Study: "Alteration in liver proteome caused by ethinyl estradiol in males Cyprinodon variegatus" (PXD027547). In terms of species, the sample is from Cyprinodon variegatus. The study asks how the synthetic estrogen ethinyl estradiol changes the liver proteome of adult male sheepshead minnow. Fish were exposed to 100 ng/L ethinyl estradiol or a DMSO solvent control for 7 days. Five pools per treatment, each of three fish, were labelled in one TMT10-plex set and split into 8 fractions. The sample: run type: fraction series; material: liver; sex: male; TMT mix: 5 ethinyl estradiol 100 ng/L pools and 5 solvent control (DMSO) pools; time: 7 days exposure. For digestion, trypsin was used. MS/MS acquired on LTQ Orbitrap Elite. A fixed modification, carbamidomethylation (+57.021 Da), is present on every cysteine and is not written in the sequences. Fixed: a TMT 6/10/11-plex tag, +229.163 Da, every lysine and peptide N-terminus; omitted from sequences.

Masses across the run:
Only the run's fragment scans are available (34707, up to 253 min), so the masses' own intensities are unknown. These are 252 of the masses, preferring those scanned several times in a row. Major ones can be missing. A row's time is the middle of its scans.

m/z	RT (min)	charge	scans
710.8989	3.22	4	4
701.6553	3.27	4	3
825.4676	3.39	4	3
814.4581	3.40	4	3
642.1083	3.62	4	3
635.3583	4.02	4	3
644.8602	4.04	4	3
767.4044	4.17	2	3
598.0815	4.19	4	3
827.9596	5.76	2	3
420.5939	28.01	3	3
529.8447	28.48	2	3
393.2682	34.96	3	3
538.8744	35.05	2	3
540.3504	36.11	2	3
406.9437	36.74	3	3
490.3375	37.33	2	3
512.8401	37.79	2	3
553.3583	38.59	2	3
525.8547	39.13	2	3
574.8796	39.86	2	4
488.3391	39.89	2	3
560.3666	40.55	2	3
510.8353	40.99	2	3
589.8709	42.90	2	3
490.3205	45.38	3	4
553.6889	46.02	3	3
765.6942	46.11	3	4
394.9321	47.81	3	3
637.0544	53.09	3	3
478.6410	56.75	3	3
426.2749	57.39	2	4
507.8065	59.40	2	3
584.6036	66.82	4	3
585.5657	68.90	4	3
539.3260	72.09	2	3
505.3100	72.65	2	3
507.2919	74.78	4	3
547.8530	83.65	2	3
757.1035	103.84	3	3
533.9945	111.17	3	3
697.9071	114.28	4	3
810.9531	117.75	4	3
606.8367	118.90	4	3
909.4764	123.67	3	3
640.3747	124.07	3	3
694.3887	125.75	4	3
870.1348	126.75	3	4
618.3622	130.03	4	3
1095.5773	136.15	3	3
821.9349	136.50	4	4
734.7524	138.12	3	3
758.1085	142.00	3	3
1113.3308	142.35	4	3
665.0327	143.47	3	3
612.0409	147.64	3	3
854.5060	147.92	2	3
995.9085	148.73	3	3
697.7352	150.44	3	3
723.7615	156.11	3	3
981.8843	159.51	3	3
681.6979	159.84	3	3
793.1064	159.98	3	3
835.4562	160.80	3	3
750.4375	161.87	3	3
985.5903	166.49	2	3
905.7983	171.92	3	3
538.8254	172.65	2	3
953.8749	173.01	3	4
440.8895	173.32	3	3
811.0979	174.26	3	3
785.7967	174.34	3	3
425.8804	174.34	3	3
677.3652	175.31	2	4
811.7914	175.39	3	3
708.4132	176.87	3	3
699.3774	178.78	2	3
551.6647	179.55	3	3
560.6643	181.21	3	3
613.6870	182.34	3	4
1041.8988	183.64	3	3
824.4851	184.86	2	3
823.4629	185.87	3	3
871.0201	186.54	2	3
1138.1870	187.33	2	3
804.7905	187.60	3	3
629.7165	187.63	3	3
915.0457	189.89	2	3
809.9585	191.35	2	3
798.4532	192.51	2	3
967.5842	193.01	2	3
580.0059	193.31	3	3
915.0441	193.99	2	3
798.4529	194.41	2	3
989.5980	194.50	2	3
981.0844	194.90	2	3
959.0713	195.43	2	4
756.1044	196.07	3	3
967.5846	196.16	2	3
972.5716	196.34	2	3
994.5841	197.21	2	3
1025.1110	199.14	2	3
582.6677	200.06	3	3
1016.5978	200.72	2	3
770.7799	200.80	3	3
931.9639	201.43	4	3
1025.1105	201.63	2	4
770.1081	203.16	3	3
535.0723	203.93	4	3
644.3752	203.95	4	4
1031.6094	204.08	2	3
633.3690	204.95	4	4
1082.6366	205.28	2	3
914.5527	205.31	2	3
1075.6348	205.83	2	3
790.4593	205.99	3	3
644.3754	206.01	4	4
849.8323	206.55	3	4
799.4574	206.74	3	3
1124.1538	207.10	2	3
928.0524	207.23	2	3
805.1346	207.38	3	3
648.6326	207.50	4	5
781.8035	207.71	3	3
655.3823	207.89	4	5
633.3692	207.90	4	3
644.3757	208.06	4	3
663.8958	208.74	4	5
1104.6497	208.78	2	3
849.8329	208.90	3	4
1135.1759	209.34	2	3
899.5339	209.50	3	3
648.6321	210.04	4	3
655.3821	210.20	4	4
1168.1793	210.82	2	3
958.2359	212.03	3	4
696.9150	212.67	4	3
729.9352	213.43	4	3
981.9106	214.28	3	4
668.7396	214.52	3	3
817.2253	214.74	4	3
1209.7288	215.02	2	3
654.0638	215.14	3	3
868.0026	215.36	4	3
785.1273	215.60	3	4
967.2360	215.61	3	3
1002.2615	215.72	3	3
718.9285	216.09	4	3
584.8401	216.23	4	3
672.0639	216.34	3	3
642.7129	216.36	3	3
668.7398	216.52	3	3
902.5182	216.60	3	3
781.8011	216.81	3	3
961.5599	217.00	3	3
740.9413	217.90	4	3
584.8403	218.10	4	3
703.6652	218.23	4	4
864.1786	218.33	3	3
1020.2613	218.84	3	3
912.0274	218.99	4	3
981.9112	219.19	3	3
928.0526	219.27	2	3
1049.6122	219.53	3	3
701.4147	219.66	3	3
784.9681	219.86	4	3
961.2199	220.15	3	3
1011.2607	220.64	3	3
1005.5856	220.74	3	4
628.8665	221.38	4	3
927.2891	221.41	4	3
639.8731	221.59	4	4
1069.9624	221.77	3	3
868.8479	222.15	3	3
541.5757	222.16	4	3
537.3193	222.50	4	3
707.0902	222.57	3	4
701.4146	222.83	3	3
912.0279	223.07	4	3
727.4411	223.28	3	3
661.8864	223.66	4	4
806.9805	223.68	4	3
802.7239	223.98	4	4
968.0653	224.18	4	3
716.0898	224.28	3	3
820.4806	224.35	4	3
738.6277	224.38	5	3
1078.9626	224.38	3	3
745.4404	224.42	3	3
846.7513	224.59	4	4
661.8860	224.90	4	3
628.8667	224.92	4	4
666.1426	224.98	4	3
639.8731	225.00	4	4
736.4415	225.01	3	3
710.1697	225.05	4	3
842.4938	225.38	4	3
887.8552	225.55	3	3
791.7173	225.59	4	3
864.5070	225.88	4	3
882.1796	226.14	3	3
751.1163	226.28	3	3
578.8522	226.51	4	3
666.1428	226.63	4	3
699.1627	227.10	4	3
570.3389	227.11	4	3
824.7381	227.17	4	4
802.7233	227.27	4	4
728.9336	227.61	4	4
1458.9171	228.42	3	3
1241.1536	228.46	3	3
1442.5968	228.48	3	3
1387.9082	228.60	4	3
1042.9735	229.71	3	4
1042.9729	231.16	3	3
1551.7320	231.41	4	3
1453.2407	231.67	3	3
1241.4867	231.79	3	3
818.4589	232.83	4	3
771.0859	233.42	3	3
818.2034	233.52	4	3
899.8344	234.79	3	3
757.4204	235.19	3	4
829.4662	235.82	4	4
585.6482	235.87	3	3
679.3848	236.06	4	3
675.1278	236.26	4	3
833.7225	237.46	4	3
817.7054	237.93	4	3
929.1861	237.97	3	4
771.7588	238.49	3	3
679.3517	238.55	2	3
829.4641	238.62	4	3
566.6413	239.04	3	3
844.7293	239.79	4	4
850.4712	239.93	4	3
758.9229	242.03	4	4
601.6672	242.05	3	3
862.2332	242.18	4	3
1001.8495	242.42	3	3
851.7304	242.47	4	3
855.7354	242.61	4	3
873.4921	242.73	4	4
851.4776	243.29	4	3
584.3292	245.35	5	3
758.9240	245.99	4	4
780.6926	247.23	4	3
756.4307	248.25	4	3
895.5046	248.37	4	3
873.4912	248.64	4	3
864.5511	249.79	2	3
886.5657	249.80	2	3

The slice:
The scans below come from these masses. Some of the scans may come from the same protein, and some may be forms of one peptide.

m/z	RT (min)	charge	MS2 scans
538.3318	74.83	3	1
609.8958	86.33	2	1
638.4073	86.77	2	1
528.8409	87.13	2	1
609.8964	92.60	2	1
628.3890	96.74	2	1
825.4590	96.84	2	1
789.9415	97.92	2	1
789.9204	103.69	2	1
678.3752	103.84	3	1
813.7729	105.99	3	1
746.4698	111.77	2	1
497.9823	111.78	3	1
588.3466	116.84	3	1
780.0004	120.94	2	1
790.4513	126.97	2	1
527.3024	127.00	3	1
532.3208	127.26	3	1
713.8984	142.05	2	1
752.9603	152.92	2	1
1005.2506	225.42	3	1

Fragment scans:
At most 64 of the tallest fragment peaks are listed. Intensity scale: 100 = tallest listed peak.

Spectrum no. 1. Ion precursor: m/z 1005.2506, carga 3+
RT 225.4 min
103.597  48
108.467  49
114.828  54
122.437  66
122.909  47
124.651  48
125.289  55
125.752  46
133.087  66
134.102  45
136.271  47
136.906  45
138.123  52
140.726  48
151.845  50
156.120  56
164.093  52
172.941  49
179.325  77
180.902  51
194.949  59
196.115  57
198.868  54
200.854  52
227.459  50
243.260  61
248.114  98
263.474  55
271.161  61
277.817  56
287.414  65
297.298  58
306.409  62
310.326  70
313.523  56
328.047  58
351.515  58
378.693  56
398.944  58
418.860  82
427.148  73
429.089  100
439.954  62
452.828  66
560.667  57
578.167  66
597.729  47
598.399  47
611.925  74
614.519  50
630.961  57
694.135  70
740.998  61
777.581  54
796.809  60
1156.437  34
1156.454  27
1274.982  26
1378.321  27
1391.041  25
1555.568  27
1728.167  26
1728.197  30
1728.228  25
What each peak is: -
ID: not identified

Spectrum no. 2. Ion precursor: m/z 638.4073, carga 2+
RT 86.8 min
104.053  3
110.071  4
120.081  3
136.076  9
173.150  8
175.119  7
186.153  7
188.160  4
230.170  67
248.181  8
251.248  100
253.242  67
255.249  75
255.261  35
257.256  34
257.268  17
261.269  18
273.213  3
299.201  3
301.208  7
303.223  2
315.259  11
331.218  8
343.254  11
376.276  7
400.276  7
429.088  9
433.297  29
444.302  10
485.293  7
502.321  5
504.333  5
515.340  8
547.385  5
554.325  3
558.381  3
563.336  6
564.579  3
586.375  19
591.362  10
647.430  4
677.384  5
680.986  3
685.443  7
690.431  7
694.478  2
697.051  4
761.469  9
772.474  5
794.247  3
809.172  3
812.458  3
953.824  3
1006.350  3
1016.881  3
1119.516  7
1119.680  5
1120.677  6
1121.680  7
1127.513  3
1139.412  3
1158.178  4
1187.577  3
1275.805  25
What each peak is: y1 376.276 | y2 433.297 | y3 504.333 | y4 591.362 | y5 690.431 | y6 761.469 | b1 343.254 | b2 444.302 | b3 515.340 | b4 586.375 | b5 685.443 | b6 772.474 | a1 315.259 | a4 558.381 | p 1275.805 | cleaved tag 230.170
ID: LTAAVSAGK
Probability: 99%

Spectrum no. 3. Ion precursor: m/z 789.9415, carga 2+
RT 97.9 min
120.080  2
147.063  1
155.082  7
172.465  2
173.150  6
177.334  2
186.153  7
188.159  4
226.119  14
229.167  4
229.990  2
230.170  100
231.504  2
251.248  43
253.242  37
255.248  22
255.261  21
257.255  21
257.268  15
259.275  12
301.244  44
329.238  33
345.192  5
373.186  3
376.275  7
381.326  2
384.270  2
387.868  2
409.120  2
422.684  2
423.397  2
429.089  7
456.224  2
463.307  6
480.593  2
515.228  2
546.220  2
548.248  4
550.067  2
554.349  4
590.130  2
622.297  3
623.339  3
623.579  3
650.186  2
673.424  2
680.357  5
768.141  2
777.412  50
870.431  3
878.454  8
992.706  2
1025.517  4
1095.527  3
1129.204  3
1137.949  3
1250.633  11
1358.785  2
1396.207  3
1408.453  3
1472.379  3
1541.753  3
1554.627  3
What each peak is: y1 376.275 | y2 463.307 | y3 623.339 | y4 680.357 | y5 777.412 | y6 878.454 | y7 1025.517 | y10 1250.633 | b1 329.238 | b4 554.349 | a1 301.244 | internal PGA 226.119 | internal PGAF 373.186 | imm(F) 120.080 | cleaved tag 230.170
ID: VPGAFTPGCSK
Probability: 99%

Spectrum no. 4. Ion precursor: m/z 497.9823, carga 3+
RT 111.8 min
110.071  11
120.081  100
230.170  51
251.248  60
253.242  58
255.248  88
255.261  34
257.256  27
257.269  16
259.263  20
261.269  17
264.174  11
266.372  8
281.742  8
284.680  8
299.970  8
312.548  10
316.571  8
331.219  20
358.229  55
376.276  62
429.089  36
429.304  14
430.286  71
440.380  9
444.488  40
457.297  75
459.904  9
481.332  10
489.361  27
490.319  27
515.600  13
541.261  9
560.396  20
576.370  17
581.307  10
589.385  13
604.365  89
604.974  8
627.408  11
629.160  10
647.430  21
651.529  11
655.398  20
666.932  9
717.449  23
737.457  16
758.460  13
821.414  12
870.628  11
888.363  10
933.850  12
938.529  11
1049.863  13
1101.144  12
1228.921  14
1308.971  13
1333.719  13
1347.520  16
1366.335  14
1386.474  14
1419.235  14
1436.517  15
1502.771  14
What each peak is: y1 376.276 | y2 489.361 | y3 560.396 | y4 647.430 | b1 358.229 | b2 457.297 | b3 604.365 | b4 717.449 | y5-17 758.460 | a2 429.304 | a3 576.370 | imm(F) 120.081 | cleaved tag 230.170
ID: QVFIQSAIK
Probability: 99%

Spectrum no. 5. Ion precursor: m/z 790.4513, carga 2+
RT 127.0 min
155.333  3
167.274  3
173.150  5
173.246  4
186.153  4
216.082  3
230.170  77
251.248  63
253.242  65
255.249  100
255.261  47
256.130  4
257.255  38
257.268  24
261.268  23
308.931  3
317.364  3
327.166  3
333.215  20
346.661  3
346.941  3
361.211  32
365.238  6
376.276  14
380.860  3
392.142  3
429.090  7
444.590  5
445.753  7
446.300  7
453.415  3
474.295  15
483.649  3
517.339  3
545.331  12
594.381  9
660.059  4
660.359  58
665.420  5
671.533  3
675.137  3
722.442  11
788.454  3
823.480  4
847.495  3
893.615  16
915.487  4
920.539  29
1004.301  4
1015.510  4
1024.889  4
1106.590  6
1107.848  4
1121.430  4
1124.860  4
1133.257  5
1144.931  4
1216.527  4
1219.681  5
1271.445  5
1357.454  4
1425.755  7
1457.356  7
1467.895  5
What each peak is: y1 376.276 | y3 594.381 | y4 665.420 | y5 722.442 | y6 823.480 | y7 920.539 | y10 1219.681 | b1 361.211 | b2 474.295 | b3 545.331 | b4 660.359 | b7 915.487 | a1 333.215 | a2 446.300 | a3 517.339 | internal PTG 256.130 | internal PTGA 327.166 | cleaved tag 230.170
ID: MLADPTGAFAK
Probability: 99%

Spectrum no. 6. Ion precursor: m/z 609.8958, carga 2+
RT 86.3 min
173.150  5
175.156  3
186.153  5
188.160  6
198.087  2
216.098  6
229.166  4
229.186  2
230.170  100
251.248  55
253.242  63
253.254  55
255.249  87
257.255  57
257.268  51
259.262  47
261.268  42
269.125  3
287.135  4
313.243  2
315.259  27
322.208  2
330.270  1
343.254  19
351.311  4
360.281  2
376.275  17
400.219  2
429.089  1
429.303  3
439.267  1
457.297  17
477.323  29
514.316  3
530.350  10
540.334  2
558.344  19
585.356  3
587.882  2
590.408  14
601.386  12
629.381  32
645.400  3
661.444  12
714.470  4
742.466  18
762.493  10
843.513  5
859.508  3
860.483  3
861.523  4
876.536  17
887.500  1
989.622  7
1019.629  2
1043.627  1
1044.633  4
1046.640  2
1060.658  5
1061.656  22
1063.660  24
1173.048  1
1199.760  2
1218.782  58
What each peak is: y1 376.275 | y2 477.323 | y3 590.408 | y4 661.444 | y5 762.493 | y6 876.536 | b1 343.254 | b2 457.297 | b3 558.344 | b4 629.381 | b5 742.466 | b6 843.513 | y6-17 859.508 | b3-18 540.334 | a1 315.259 | a2 429.303 | a3 530.350 | a5 714.470 | p-17(2+) 601.386 | p 1218.782 | internal NTA-18 269.125 | internal NTA 287.135 | internal NTAI 400.219 | cleaved tag 230.170
ID: INTAITK
Probability: 98%

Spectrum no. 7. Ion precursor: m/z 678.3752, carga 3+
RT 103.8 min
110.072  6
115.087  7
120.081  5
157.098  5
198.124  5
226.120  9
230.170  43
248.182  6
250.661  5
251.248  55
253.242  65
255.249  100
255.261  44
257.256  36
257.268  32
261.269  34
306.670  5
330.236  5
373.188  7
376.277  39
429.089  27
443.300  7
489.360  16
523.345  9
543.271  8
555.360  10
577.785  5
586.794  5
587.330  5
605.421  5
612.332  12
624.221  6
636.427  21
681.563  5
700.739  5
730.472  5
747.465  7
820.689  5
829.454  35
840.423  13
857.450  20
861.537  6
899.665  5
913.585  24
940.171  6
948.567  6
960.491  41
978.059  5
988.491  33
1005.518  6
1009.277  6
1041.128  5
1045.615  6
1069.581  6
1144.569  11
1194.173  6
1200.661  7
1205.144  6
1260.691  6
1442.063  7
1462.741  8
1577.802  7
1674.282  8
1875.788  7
What each peak is: y1 376.277 | y2 489.360 | y3 636.427 | y5 861.537 | y6 948.567 | y7 1045.615 | b2(2+) 250.661 | b5 857.450 | b6 988.491 | b7(2+) 543.271 | b8(2+) 586.794 | y4-17 747.465 | b3-17 612.332 | b3-17(2+) 306.670 | b5-17 840.423 | b8-18(2+) 577.785 | a5 829.454 | a6 960.491 | internal PQF 373.188 | imm(F) 120.081 | cleaved tag 230.170
ID: NREPMMPSPQFIK
Probability: 99%

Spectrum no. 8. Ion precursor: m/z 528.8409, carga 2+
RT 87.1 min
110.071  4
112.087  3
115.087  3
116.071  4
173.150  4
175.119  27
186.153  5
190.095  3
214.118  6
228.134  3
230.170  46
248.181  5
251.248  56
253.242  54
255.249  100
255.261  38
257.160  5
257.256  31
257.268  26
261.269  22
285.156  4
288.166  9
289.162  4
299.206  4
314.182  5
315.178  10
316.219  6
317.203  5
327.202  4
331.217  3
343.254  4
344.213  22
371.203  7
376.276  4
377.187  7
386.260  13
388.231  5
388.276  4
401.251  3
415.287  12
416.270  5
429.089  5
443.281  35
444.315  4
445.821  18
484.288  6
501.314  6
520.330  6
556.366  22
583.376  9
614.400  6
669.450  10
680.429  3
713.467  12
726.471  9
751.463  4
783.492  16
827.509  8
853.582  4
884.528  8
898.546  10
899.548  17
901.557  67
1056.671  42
What each peak is: y1 175.119 | y4 388.231 | y5 501.314 | y6 614.400 | y7 713.467 | b1 344.213 | b2 443.281 | b3 556.366 | b4 669.450 | b5 726.471 | b6 783.492 | y2-17 257.160 | y3-17 314.182 | y4-17 371.203 | y5-17 484.288 | a1 316.219 | a2 415.287 | p-17(2+) 520.330 | p 1056.671 | internal GGV 214.118 | internal LGG 228.134 | internal LGGV 327.202 | imm(R-17) 112.087 | cleaved tag 230.170
ID: NVILGGVR
Probability: 99%

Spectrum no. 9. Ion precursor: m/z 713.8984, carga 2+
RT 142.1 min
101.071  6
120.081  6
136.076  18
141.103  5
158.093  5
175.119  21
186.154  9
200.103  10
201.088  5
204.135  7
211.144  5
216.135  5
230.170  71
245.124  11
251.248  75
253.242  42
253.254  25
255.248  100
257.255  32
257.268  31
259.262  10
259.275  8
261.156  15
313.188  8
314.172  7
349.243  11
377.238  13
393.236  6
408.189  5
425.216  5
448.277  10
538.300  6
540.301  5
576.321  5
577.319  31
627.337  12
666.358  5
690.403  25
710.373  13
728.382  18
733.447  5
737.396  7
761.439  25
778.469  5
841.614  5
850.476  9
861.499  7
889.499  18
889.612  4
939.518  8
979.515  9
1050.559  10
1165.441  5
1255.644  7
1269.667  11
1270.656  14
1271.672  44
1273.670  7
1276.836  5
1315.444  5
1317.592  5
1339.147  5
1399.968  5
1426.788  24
What each peak is: y1 175.119 | y3 425.216 | y4 538.300 | y5 666.358 | y6 737.396 | y7 850.476 | y8 979.515 | y9 1050.559 | b1 377.238 | b2 448.277 | b3 577.319 | b4 690.403 | b5 761.439 | b6 889.499 | y1-17 158.093 | y2-17 245.124 | y3-17 408.189 | a1 349.243 | a5 733.447 | a6 861.499 | p 1426.788 | internal LAQ 313.188 | internal AEL 314.172 | imm(Q) 101.071 | imm(F) 120.081 | imm(Y) 136.076 | cleaved tag 230.170
ID: FAELAQLYSR
Probability: 99%

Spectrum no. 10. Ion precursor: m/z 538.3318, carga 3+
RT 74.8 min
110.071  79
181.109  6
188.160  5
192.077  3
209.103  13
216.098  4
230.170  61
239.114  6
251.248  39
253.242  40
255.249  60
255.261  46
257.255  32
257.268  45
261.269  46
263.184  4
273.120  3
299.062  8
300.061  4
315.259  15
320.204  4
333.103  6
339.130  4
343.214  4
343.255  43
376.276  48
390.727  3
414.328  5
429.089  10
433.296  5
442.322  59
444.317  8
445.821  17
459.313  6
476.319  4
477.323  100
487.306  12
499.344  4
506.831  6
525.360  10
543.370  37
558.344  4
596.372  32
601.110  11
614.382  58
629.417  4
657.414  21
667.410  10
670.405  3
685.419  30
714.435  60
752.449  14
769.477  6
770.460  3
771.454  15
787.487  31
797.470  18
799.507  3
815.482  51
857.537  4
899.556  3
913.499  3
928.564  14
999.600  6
What each peak is: y1 376.276 | y2 477.323 | y3 614.382 | y4 685.419 | y4(2+) 343.214 | y6 899.556 | b1 343.255 | b2 442.322 | b3 543.370 | b4 657.414 | b5 714.435 | b6 815.482 | b7 928.564 | b8 999.600 | y2-18 459.313 | y3-18 596.372 | y4-18 667.410 | b3-18 525.360 | b6-18 797.470 | a1 315.259 | a2 414.328 | a4 629.417 | a6 787.487 | internal AH-28 181.109 | internal AH 209.103 | internal TN 216.098 | internal HT 239.114 | internal TNG 273.120 | imm(H) 110.071 | cleaved tag 230.170
ID: LVTNGTLAHTK
Probability: 99%

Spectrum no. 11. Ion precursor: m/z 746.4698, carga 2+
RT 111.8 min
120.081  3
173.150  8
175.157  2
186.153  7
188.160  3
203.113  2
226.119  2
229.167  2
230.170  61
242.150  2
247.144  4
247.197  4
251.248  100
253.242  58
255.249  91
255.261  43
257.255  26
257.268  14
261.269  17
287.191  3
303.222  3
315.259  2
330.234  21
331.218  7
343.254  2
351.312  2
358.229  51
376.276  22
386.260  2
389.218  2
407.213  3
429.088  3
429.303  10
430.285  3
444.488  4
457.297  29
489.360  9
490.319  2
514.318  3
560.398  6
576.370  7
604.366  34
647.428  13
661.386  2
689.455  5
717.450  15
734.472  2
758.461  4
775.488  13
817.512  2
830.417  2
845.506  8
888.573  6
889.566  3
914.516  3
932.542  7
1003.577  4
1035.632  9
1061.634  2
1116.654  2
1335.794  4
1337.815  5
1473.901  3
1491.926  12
The same neutral mass as scan 4, at another charge and at about the same time. The peaks in common include that scan's b1, b2, b3, b4, y1, y2, y3 and y4.
What each peak is: y1 376.276 | y2 489.360 | y3 560.398 | y4 647.428 | y5 775.488 | y6 888.573 | y7 1035.632 | b1 358.229 | b2 457.297 | b3 604.366 | b4 717.450 | b5 845.506 | b6 932.542 | b7 1003.577 | b8 1116.654 | y5-17 758.461 | a1 330.234 | a2 429.303 | a3 576.370 | a4 689.455 | a5 817.512 | p 1491.926 | internal FIQ 389.218 | imm(F) 120.081 | cleaved tag 230.170
ID: QVFIQSAIK
Probability: 99%

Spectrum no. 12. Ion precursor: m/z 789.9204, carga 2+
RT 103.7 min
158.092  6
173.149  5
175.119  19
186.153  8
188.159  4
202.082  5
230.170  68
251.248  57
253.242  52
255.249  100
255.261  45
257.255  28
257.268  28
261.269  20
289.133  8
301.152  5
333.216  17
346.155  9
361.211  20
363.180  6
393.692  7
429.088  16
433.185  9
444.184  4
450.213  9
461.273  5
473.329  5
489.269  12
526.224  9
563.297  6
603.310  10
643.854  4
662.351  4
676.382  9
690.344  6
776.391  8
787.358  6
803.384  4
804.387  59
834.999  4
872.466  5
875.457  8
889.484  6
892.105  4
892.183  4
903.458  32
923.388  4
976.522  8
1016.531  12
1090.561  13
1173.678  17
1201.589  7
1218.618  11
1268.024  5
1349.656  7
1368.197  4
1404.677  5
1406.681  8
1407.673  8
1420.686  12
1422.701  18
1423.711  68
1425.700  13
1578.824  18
What each peak is: y1 175.119 | y3 363.180 | y4 450.213 | y5 563.297 | y6 676.382 | y8 889.484 | y9 976.522 | y10 1090.561 | y11 1218.618 | b1 361.211 | b2 489.269 | b3 603.310 | b4 690.344 | b5 804.387 | b6 903.458 | b7 1016.531 | y1-17 158.092 | y2-17 289.133 | y3-17 346.155 | y4-17 433.185 | y8-17 872.466 | y11-17 1201.589 | b5-17 787.358 | a1 333.216 | a2 461.273 | a4 662.351 | a5 776.391 | a6 875.457 | p 1578.824 | internal SNV 301.152 | internal QNSN 444.184 | cleaved tag 230.170
ID: MQNSNVLISGMR
Probability: 99%

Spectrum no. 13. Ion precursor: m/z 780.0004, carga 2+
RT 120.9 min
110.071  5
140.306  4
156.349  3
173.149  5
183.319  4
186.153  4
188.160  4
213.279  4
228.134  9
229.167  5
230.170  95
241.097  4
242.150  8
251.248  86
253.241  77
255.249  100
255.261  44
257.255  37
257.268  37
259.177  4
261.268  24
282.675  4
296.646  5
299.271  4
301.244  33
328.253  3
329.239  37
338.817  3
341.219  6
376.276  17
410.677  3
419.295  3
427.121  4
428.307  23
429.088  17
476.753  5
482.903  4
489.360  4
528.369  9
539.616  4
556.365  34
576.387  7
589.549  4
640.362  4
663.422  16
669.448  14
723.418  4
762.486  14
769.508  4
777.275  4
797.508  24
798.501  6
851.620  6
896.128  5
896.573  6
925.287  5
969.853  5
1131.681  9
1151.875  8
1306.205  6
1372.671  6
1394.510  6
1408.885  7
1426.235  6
What each peak is: y1 376.276 | y2 489.360 | y3 576.387 | y4 663.422 | y5 762.486 | y8 1131.681 | b1 329.239 | b2 428.307 | b3 556.365 | b4 669.448 | b5 797.508 | b6 896.573 | a1 301.244 | a3 528.369 | a5 769.508 | internal VQL 341.219 | cleaved tag 230.170
ID: VVQLQVSSLK
Probability: 99%

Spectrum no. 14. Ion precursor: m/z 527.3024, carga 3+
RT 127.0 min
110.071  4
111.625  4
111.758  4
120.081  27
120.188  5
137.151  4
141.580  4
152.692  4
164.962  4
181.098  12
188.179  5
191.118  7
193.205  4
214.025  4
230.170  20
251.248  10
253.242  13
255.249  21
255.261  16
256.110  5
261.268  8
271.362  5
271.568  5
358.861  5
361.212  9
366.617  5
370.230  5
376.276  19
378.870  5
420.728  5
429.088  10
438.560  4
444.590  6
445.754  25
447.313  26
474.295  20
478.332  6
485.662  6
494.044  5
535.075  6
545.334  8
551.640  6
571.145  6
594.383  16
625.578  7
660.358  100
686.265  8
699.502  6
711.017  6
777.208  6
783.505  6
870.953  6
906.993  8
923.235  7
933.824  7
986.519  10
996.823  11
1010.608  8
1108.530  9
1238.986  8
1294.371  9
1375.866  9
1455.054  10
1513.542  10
Same neutral mass as scan 5, at another charge and at about the same time. Recurring here: scan 5's b1, b2, b3, b4, y1 and y3.
What each peak is: y1 376.276 | y2 447.313 | y3 594.383 | b1 361.212 | b2 474.295 | b3 545.334 | b4 660.358 | b8 986.519 | imm(F) 120.081 | cleaved tag 230.170
ID: MLADPTGAFAK
Probability: 99%

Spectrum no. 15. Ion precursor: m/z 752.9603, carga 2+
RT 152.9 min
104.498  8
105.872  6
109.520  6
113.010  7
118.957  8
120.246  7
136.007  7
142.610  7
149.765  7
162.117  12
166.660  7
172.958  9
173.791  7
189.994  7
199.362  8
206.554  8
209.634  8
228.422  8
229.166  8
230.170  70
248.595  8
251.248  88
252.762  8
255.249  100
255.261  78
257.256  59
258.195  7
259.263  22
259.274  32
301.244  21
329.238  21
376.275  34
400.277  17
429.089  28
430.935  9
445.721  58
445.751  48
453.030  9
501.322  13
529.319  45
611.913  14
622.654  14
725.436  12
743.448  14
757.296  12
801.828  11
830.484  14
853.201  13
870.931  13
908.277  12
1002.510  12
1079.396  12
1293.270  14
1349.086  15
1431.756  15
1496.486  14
What each peak is: y1 376.275 | b1 329.238 | b2 400.277 | b3 529.319 | b5 743.448 | b6 830.484 | b5-18 725.436 | a1 301.244 | a3 501.322 | cleaved tag 230.170
ID: VAEITSWLK
Probability: 98%

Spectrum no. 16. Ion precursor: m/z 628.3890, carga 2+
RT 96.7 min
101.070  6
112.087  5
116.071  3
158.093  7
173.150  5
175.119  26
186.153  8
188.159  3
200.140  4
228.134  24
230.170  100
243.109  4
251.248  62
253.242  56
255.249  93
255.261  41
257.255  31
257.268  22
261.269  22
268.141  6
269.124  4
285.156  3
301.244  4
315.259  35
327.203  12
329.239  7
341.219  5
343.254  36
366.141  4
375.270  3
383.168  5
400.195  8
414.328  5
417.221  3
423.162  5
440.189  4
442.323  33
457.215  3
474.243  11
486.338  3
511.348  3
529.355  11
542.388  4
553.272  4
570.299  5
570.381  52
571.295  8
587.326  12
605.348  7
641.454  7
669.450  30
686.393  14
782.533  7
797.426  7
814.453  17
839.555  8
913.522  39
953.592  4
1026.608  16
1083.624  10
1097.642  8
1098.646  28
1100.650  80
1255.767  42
What each peak is: y1 175.119 | y3 417.221 | y4 474.243 | y5 587.326 | y6 686.393 | y7 814.453 | y8 913.522 | b1 343.254 | b2 442.323 | b3 570.381 | b4 669.450 | b5 782.533 | b6 839.555 | b7 953.592 | y1-17 158.093 | y3-17 400.195 | y4-17 457.215 | y5-17 570.299 | y7-17 797.426 | a1 315.259 | a2 414.328 | a3 542.388 | a4 641.454 | p 1255.767 | internal LGN 285.156 | internal VQV 327.203 | internal QVL 341.219 | imm(Q) 101.070 | imm(R-17) 112.087 | cleaved tag 230.170
ID: IVQVLGNQR
Probability: 99%

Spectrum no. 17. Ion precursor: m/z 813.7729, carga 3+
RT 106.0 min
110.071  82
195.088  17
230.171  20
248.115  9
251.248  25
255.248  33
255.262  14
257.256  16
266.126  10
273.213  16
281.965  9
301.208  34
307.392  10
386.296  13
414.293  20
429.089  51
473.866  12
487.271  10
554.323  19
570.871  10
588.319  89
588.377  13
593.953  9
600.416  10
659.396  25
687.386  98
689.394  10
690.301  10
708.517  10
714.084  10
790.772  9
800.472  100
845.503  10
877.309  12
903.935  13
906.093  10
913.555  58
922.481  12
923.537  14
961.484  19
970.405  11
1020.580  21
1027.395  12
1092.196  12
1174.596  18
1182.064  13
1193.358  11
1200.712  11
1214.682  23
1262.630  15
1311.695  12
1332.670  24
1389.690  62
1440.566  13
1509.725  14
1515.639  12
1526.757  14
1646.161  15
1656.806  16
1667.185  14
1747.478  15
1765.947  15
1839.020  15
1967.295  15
What each peak is: y9 961.484 | y12 1174.596 | y14 1332.670 | y15 1389.690 | y16 1526.757 | b1 301.208 | b3 487.271 | b4 588.319 | b5 687.386 | b6 800.472 | b7 913.555 | b9(2+) 554.323 | y16-17 1509.725 | a1 273.213 | a5 659.396 | internal HG 195.088 | internal HGA 266.126 | imm(H) 110.071 | cleaved tag 230.171
ID: AGETVLIHGASGGVGVAACQLSR
Probability: 90%

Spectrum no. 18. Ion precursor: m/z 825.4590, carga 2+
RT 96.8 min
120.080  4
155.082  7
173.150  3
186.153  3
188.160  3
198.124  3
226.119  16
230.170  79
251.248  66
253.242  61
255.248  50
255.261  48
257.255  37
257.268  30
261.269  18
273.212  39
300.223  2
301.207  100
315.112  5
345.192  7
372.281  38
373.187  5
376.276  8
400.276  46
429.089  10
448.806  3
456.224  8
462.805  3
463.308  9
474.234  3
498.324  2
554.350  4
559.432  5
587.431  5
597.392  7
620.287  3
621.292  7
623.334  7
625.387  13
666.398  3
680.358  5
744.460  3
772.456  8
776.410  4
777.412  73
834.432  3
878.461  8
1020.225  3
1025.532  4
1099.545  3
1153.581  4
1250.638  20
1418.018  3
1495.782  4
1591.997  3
Against scan 3, the neutral mass is about 71.03 Da heavier. Shared peaks include scan 3's y1, y2, y3, y4, y5, y6, y7 and y10. Shifted by that mass: scan 3's b1 to 400.276 (b2 here), b4 to 625.387 (b5 here).
What each peak is: y1 376.276 | y2 463.308 | y3 623.334 | y4 680.358 | y5 777.412 | y6 878.461 | y7 1025.532 | y9 1153.581 | y10 1250.638 | b1 301.207 | b2 400.276 | b4 554.350 | b5 625.387 | b6 772.456 | a1 273.212 | a2 372.281 | a5 597.392 | a6 744.460 | internal PG 155.082 | internal PGA 226.119 | internal PGC 315.112 | internal PGAF 373.187 | internal PGAFT 474.234 | imm(F) 120.080 | cleaved tag 230.170
ID: AVPGAFTPGCSK
Probability: 99%

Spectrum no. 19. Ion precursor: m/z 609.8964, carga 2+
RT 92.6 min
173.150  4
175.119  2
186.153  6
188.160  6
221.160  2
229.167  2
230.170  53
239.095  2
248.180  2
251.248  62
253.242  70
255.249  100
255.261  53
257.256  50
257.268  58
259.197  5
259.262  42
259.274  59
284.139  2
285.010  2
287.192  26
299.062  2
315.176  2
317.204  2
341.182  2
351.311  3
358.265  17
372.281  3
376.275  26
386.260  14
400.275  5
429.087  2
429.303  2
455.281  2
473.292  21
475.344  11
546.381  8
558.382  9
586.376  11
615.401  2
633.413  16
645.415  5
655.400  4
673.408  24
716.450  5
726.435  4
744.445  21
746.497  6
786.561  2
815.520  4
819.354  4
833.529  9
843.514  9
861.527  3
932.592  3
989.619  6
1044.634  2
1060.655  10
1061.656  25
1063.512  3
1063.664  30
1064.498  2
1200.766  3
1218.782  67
What each peak is: y1 376.275 | y2 475.344 | y3 546.381 | y4 633.413 | y5 746.497 | y6 833.529 | y7 932.592 | b1 287.192 | b2 386.260 | b3 473.292 | b4 586.376 | b5 673.408 | b6 744.445 | b7 843.514 | y4-18 615.401 | y6-18 815.520 | b3-18 455.281 | b5-18 655.400 | b6-18 726.435 | a1 259.197 | a2 358.265 | a4 558.382 | a5 645.415 | a6 716.450 | p 1218.782 | cleaved tag 230.170
ID: GVSLSAVK
Probability: 99%

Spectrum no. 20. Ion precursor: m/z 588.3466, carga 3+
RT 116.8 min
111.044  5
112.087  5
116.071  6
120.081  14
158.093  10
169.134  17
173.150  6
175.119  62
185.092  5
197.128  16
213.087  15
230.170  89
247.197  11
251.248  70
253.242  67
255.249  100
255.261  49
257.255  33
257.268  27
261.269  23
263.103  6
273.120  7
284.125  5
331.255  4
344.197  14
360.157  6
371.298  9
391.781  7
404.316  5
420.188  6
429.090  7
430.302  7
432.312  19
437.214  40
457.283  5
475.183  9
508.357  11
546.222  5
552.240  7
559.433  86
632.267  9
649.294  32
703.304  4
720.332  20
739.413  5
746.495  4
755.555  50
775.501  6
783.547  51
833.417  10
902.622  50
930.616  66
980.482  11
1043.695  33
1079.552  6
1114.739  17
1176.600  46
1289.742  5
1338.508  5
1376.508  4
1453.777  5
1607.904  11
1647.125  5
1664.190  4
What each peak is: y1 175.119 | y3 437.214 | y4 552.240 | y5 649.294 | y6 720.332 | y7 833.417 | y8 980.482 | y9 1079.552 | y10 1176.600 | b3 783.547 | b4 930.616 | b5 1043.695 | b6 1114.739 | y1-17 158.093 | y2-17 273.120 | y3-17 420.188 | y5-17 632.267 | y6-17 703.304 | a1 559.433 | a3 755.555 | a4 902.622 | internal PV-28 169.134 | internal PD-28 185.092 | internal PV 197.128 | internal PD 213.087 | internal DF 263.103 | internal APD 284.125 | internal PVF 344.197 | internal PDF 360.157 | internal PVFL 457.283 | internal PDFD 475.183 | imm(R-17) 112.087 | imm(F) 120.081 | cleaved tag 230.170
ID: KPVFLAPDFDR
Probability: 99%

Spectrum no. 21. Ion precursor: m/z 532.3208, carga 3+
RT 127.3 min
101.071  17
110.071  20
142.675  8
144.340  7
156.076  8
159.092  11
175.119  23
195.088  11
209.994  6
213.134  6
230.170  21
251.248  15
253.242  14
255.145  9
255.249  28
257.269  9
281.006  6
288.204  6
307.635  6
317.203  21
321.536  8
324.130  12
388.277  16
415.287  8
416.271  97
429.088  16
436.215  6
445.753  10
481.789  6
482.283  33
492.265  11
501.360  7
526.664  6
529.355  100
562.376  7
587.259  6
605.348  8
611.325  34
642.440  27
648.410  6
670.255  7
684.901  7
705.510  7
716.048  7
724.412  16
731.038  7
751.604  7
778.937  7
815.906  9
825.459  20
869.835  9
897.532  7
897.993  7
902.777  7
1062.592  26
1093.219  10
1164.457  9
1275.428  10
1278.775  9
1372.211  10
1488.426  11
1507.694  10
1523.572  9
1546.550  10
What each peak is: y1 175.119 | y2 288.204 | y3(2+) 213.134 | y4 482.283 | y5 611.325 | y6 724.412 | y7 825.459 | b1 317.203 | b2 416.271 | b3 529.355 | b4 642.440 | a2 388.277 | a3 501.360 | internal GH 195.088 | internal EGH 324.130 | imm(Q) 101.071 | imm(H) 110.071 | cleaved tag 230.170
ID: SVILQTLEGHLR
Probability: 99%

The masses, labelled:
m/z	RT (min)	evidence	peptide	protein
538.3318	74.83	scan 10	LVTNGTLAHTK	H15 domain-containing protein (A0A3Q2DNP9)
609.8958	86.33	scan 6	INTAITK	H15 domain-containing protein (A0A3Q2DNP9)
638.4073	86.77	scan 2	LTAAVSAGK	Acidic mammalian chitinase (A0A3Q2GB41)
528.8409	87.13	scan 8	NVILGGVR	E1 ubiquitin-activating enzyme (A0A3Q2E156)
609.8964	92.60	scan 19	GVSLSAVK	H15 domain-containing protein (A0A3Q2DNP9)
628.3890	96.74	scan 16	IVQVLGNQR	Peroxiredoxin-5 (A0A3Q2E111)
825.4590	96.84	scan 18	AVPGAFTPGCSK	Peroxiredoxin-5 (A0A3Q2E111)
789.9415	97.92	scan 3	VPGAFTPGCSK	Peroxiredoxin-5 (A0A3Q2E111)
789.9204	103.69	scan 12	MQNSNVLISGMR	E1 ubiquitin-activating enzyme (A0A3Q2E156)
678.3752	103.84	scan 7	NREPMMPSPQFIK	Mitochondrial import receptor subunit TOM70 (A0A3Q2E7Z0)
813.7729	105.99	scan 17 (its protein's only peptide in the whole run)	AGETVLIHGASGGVGVAACQLSR	Crystallin, zeta (quinone reductase) (A0A3Q2G0L5) (rests on one peptide)
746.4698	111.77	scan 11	QVFIQSAIK	Acidic mammalian chitinase (A0A3Q2GB41)
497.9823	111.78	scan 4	QVFIQSAIK	Acidic mammalian chitinase (A0A3Q2GB41)
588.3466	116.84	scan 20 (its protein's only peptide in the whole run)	KPVFLAPDFDR	Very-long-chain (3R)-3-hydroxyacyl-CoA dehydratase (A0A3Q2DCB2) (rests on one peptide)
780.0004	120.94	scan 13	VVQLQVSSLK	omega-amidase (A0A3Q2FXU1)
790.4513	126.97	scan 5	MLADPTGAFAK	Peroxiredoxin-5 (A0A3Q2E111)
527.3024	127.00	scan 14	MLADPTGAFAK	Peroxiredoxin-5 (A0A3Q2E111)
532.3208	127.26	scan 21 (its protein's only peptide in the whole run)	SVILQTLEGHLR	FLOT2 (rests on one peptide)
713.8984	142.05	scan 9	FAELAQLYSR	omega-amidase (A0A3Q2FXU1)
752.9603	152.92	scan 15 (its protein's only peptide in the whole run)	VAEITSWLK	5'-3' exoribonuclease 1 (A0A3Q2FUM3) (rests on one peptide)
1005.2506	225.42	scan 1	unassigned	-

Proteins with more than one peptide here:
- Scans 2, 4 and 11: 2 peptides of Acidic mammalian chitinase (A0A3Q2GB41). These scans cover residues 118-126 and 181-189 of its 475 residues.
- Scans 3, 5, 14, 16 and 18: 4 peptides of Peroxiredoxin-5 (A0A3Q2E111). These scans cover residues 66-77, 124-134 and 145-153 of its 190 residues.
- Scans 6, 10 and 19: 3 peptides of H15 domain-containing protein (A0A3Q2DNP9). These scans cover residues 49-56 and 73-90 of its 113 residues.
- Scans 8 and 12: 2 peptides of E1 ubiquitin-activating enzyme (A0A3Q2E156). These scans cover residues 70-81 and 90-97 of its 1057 residues.
- Scans 9 and 13: 2 peptides of omega-amidase (A0A3Q2FXU1). These scans cover residues 15-24 and 165-174 of its 283 residues.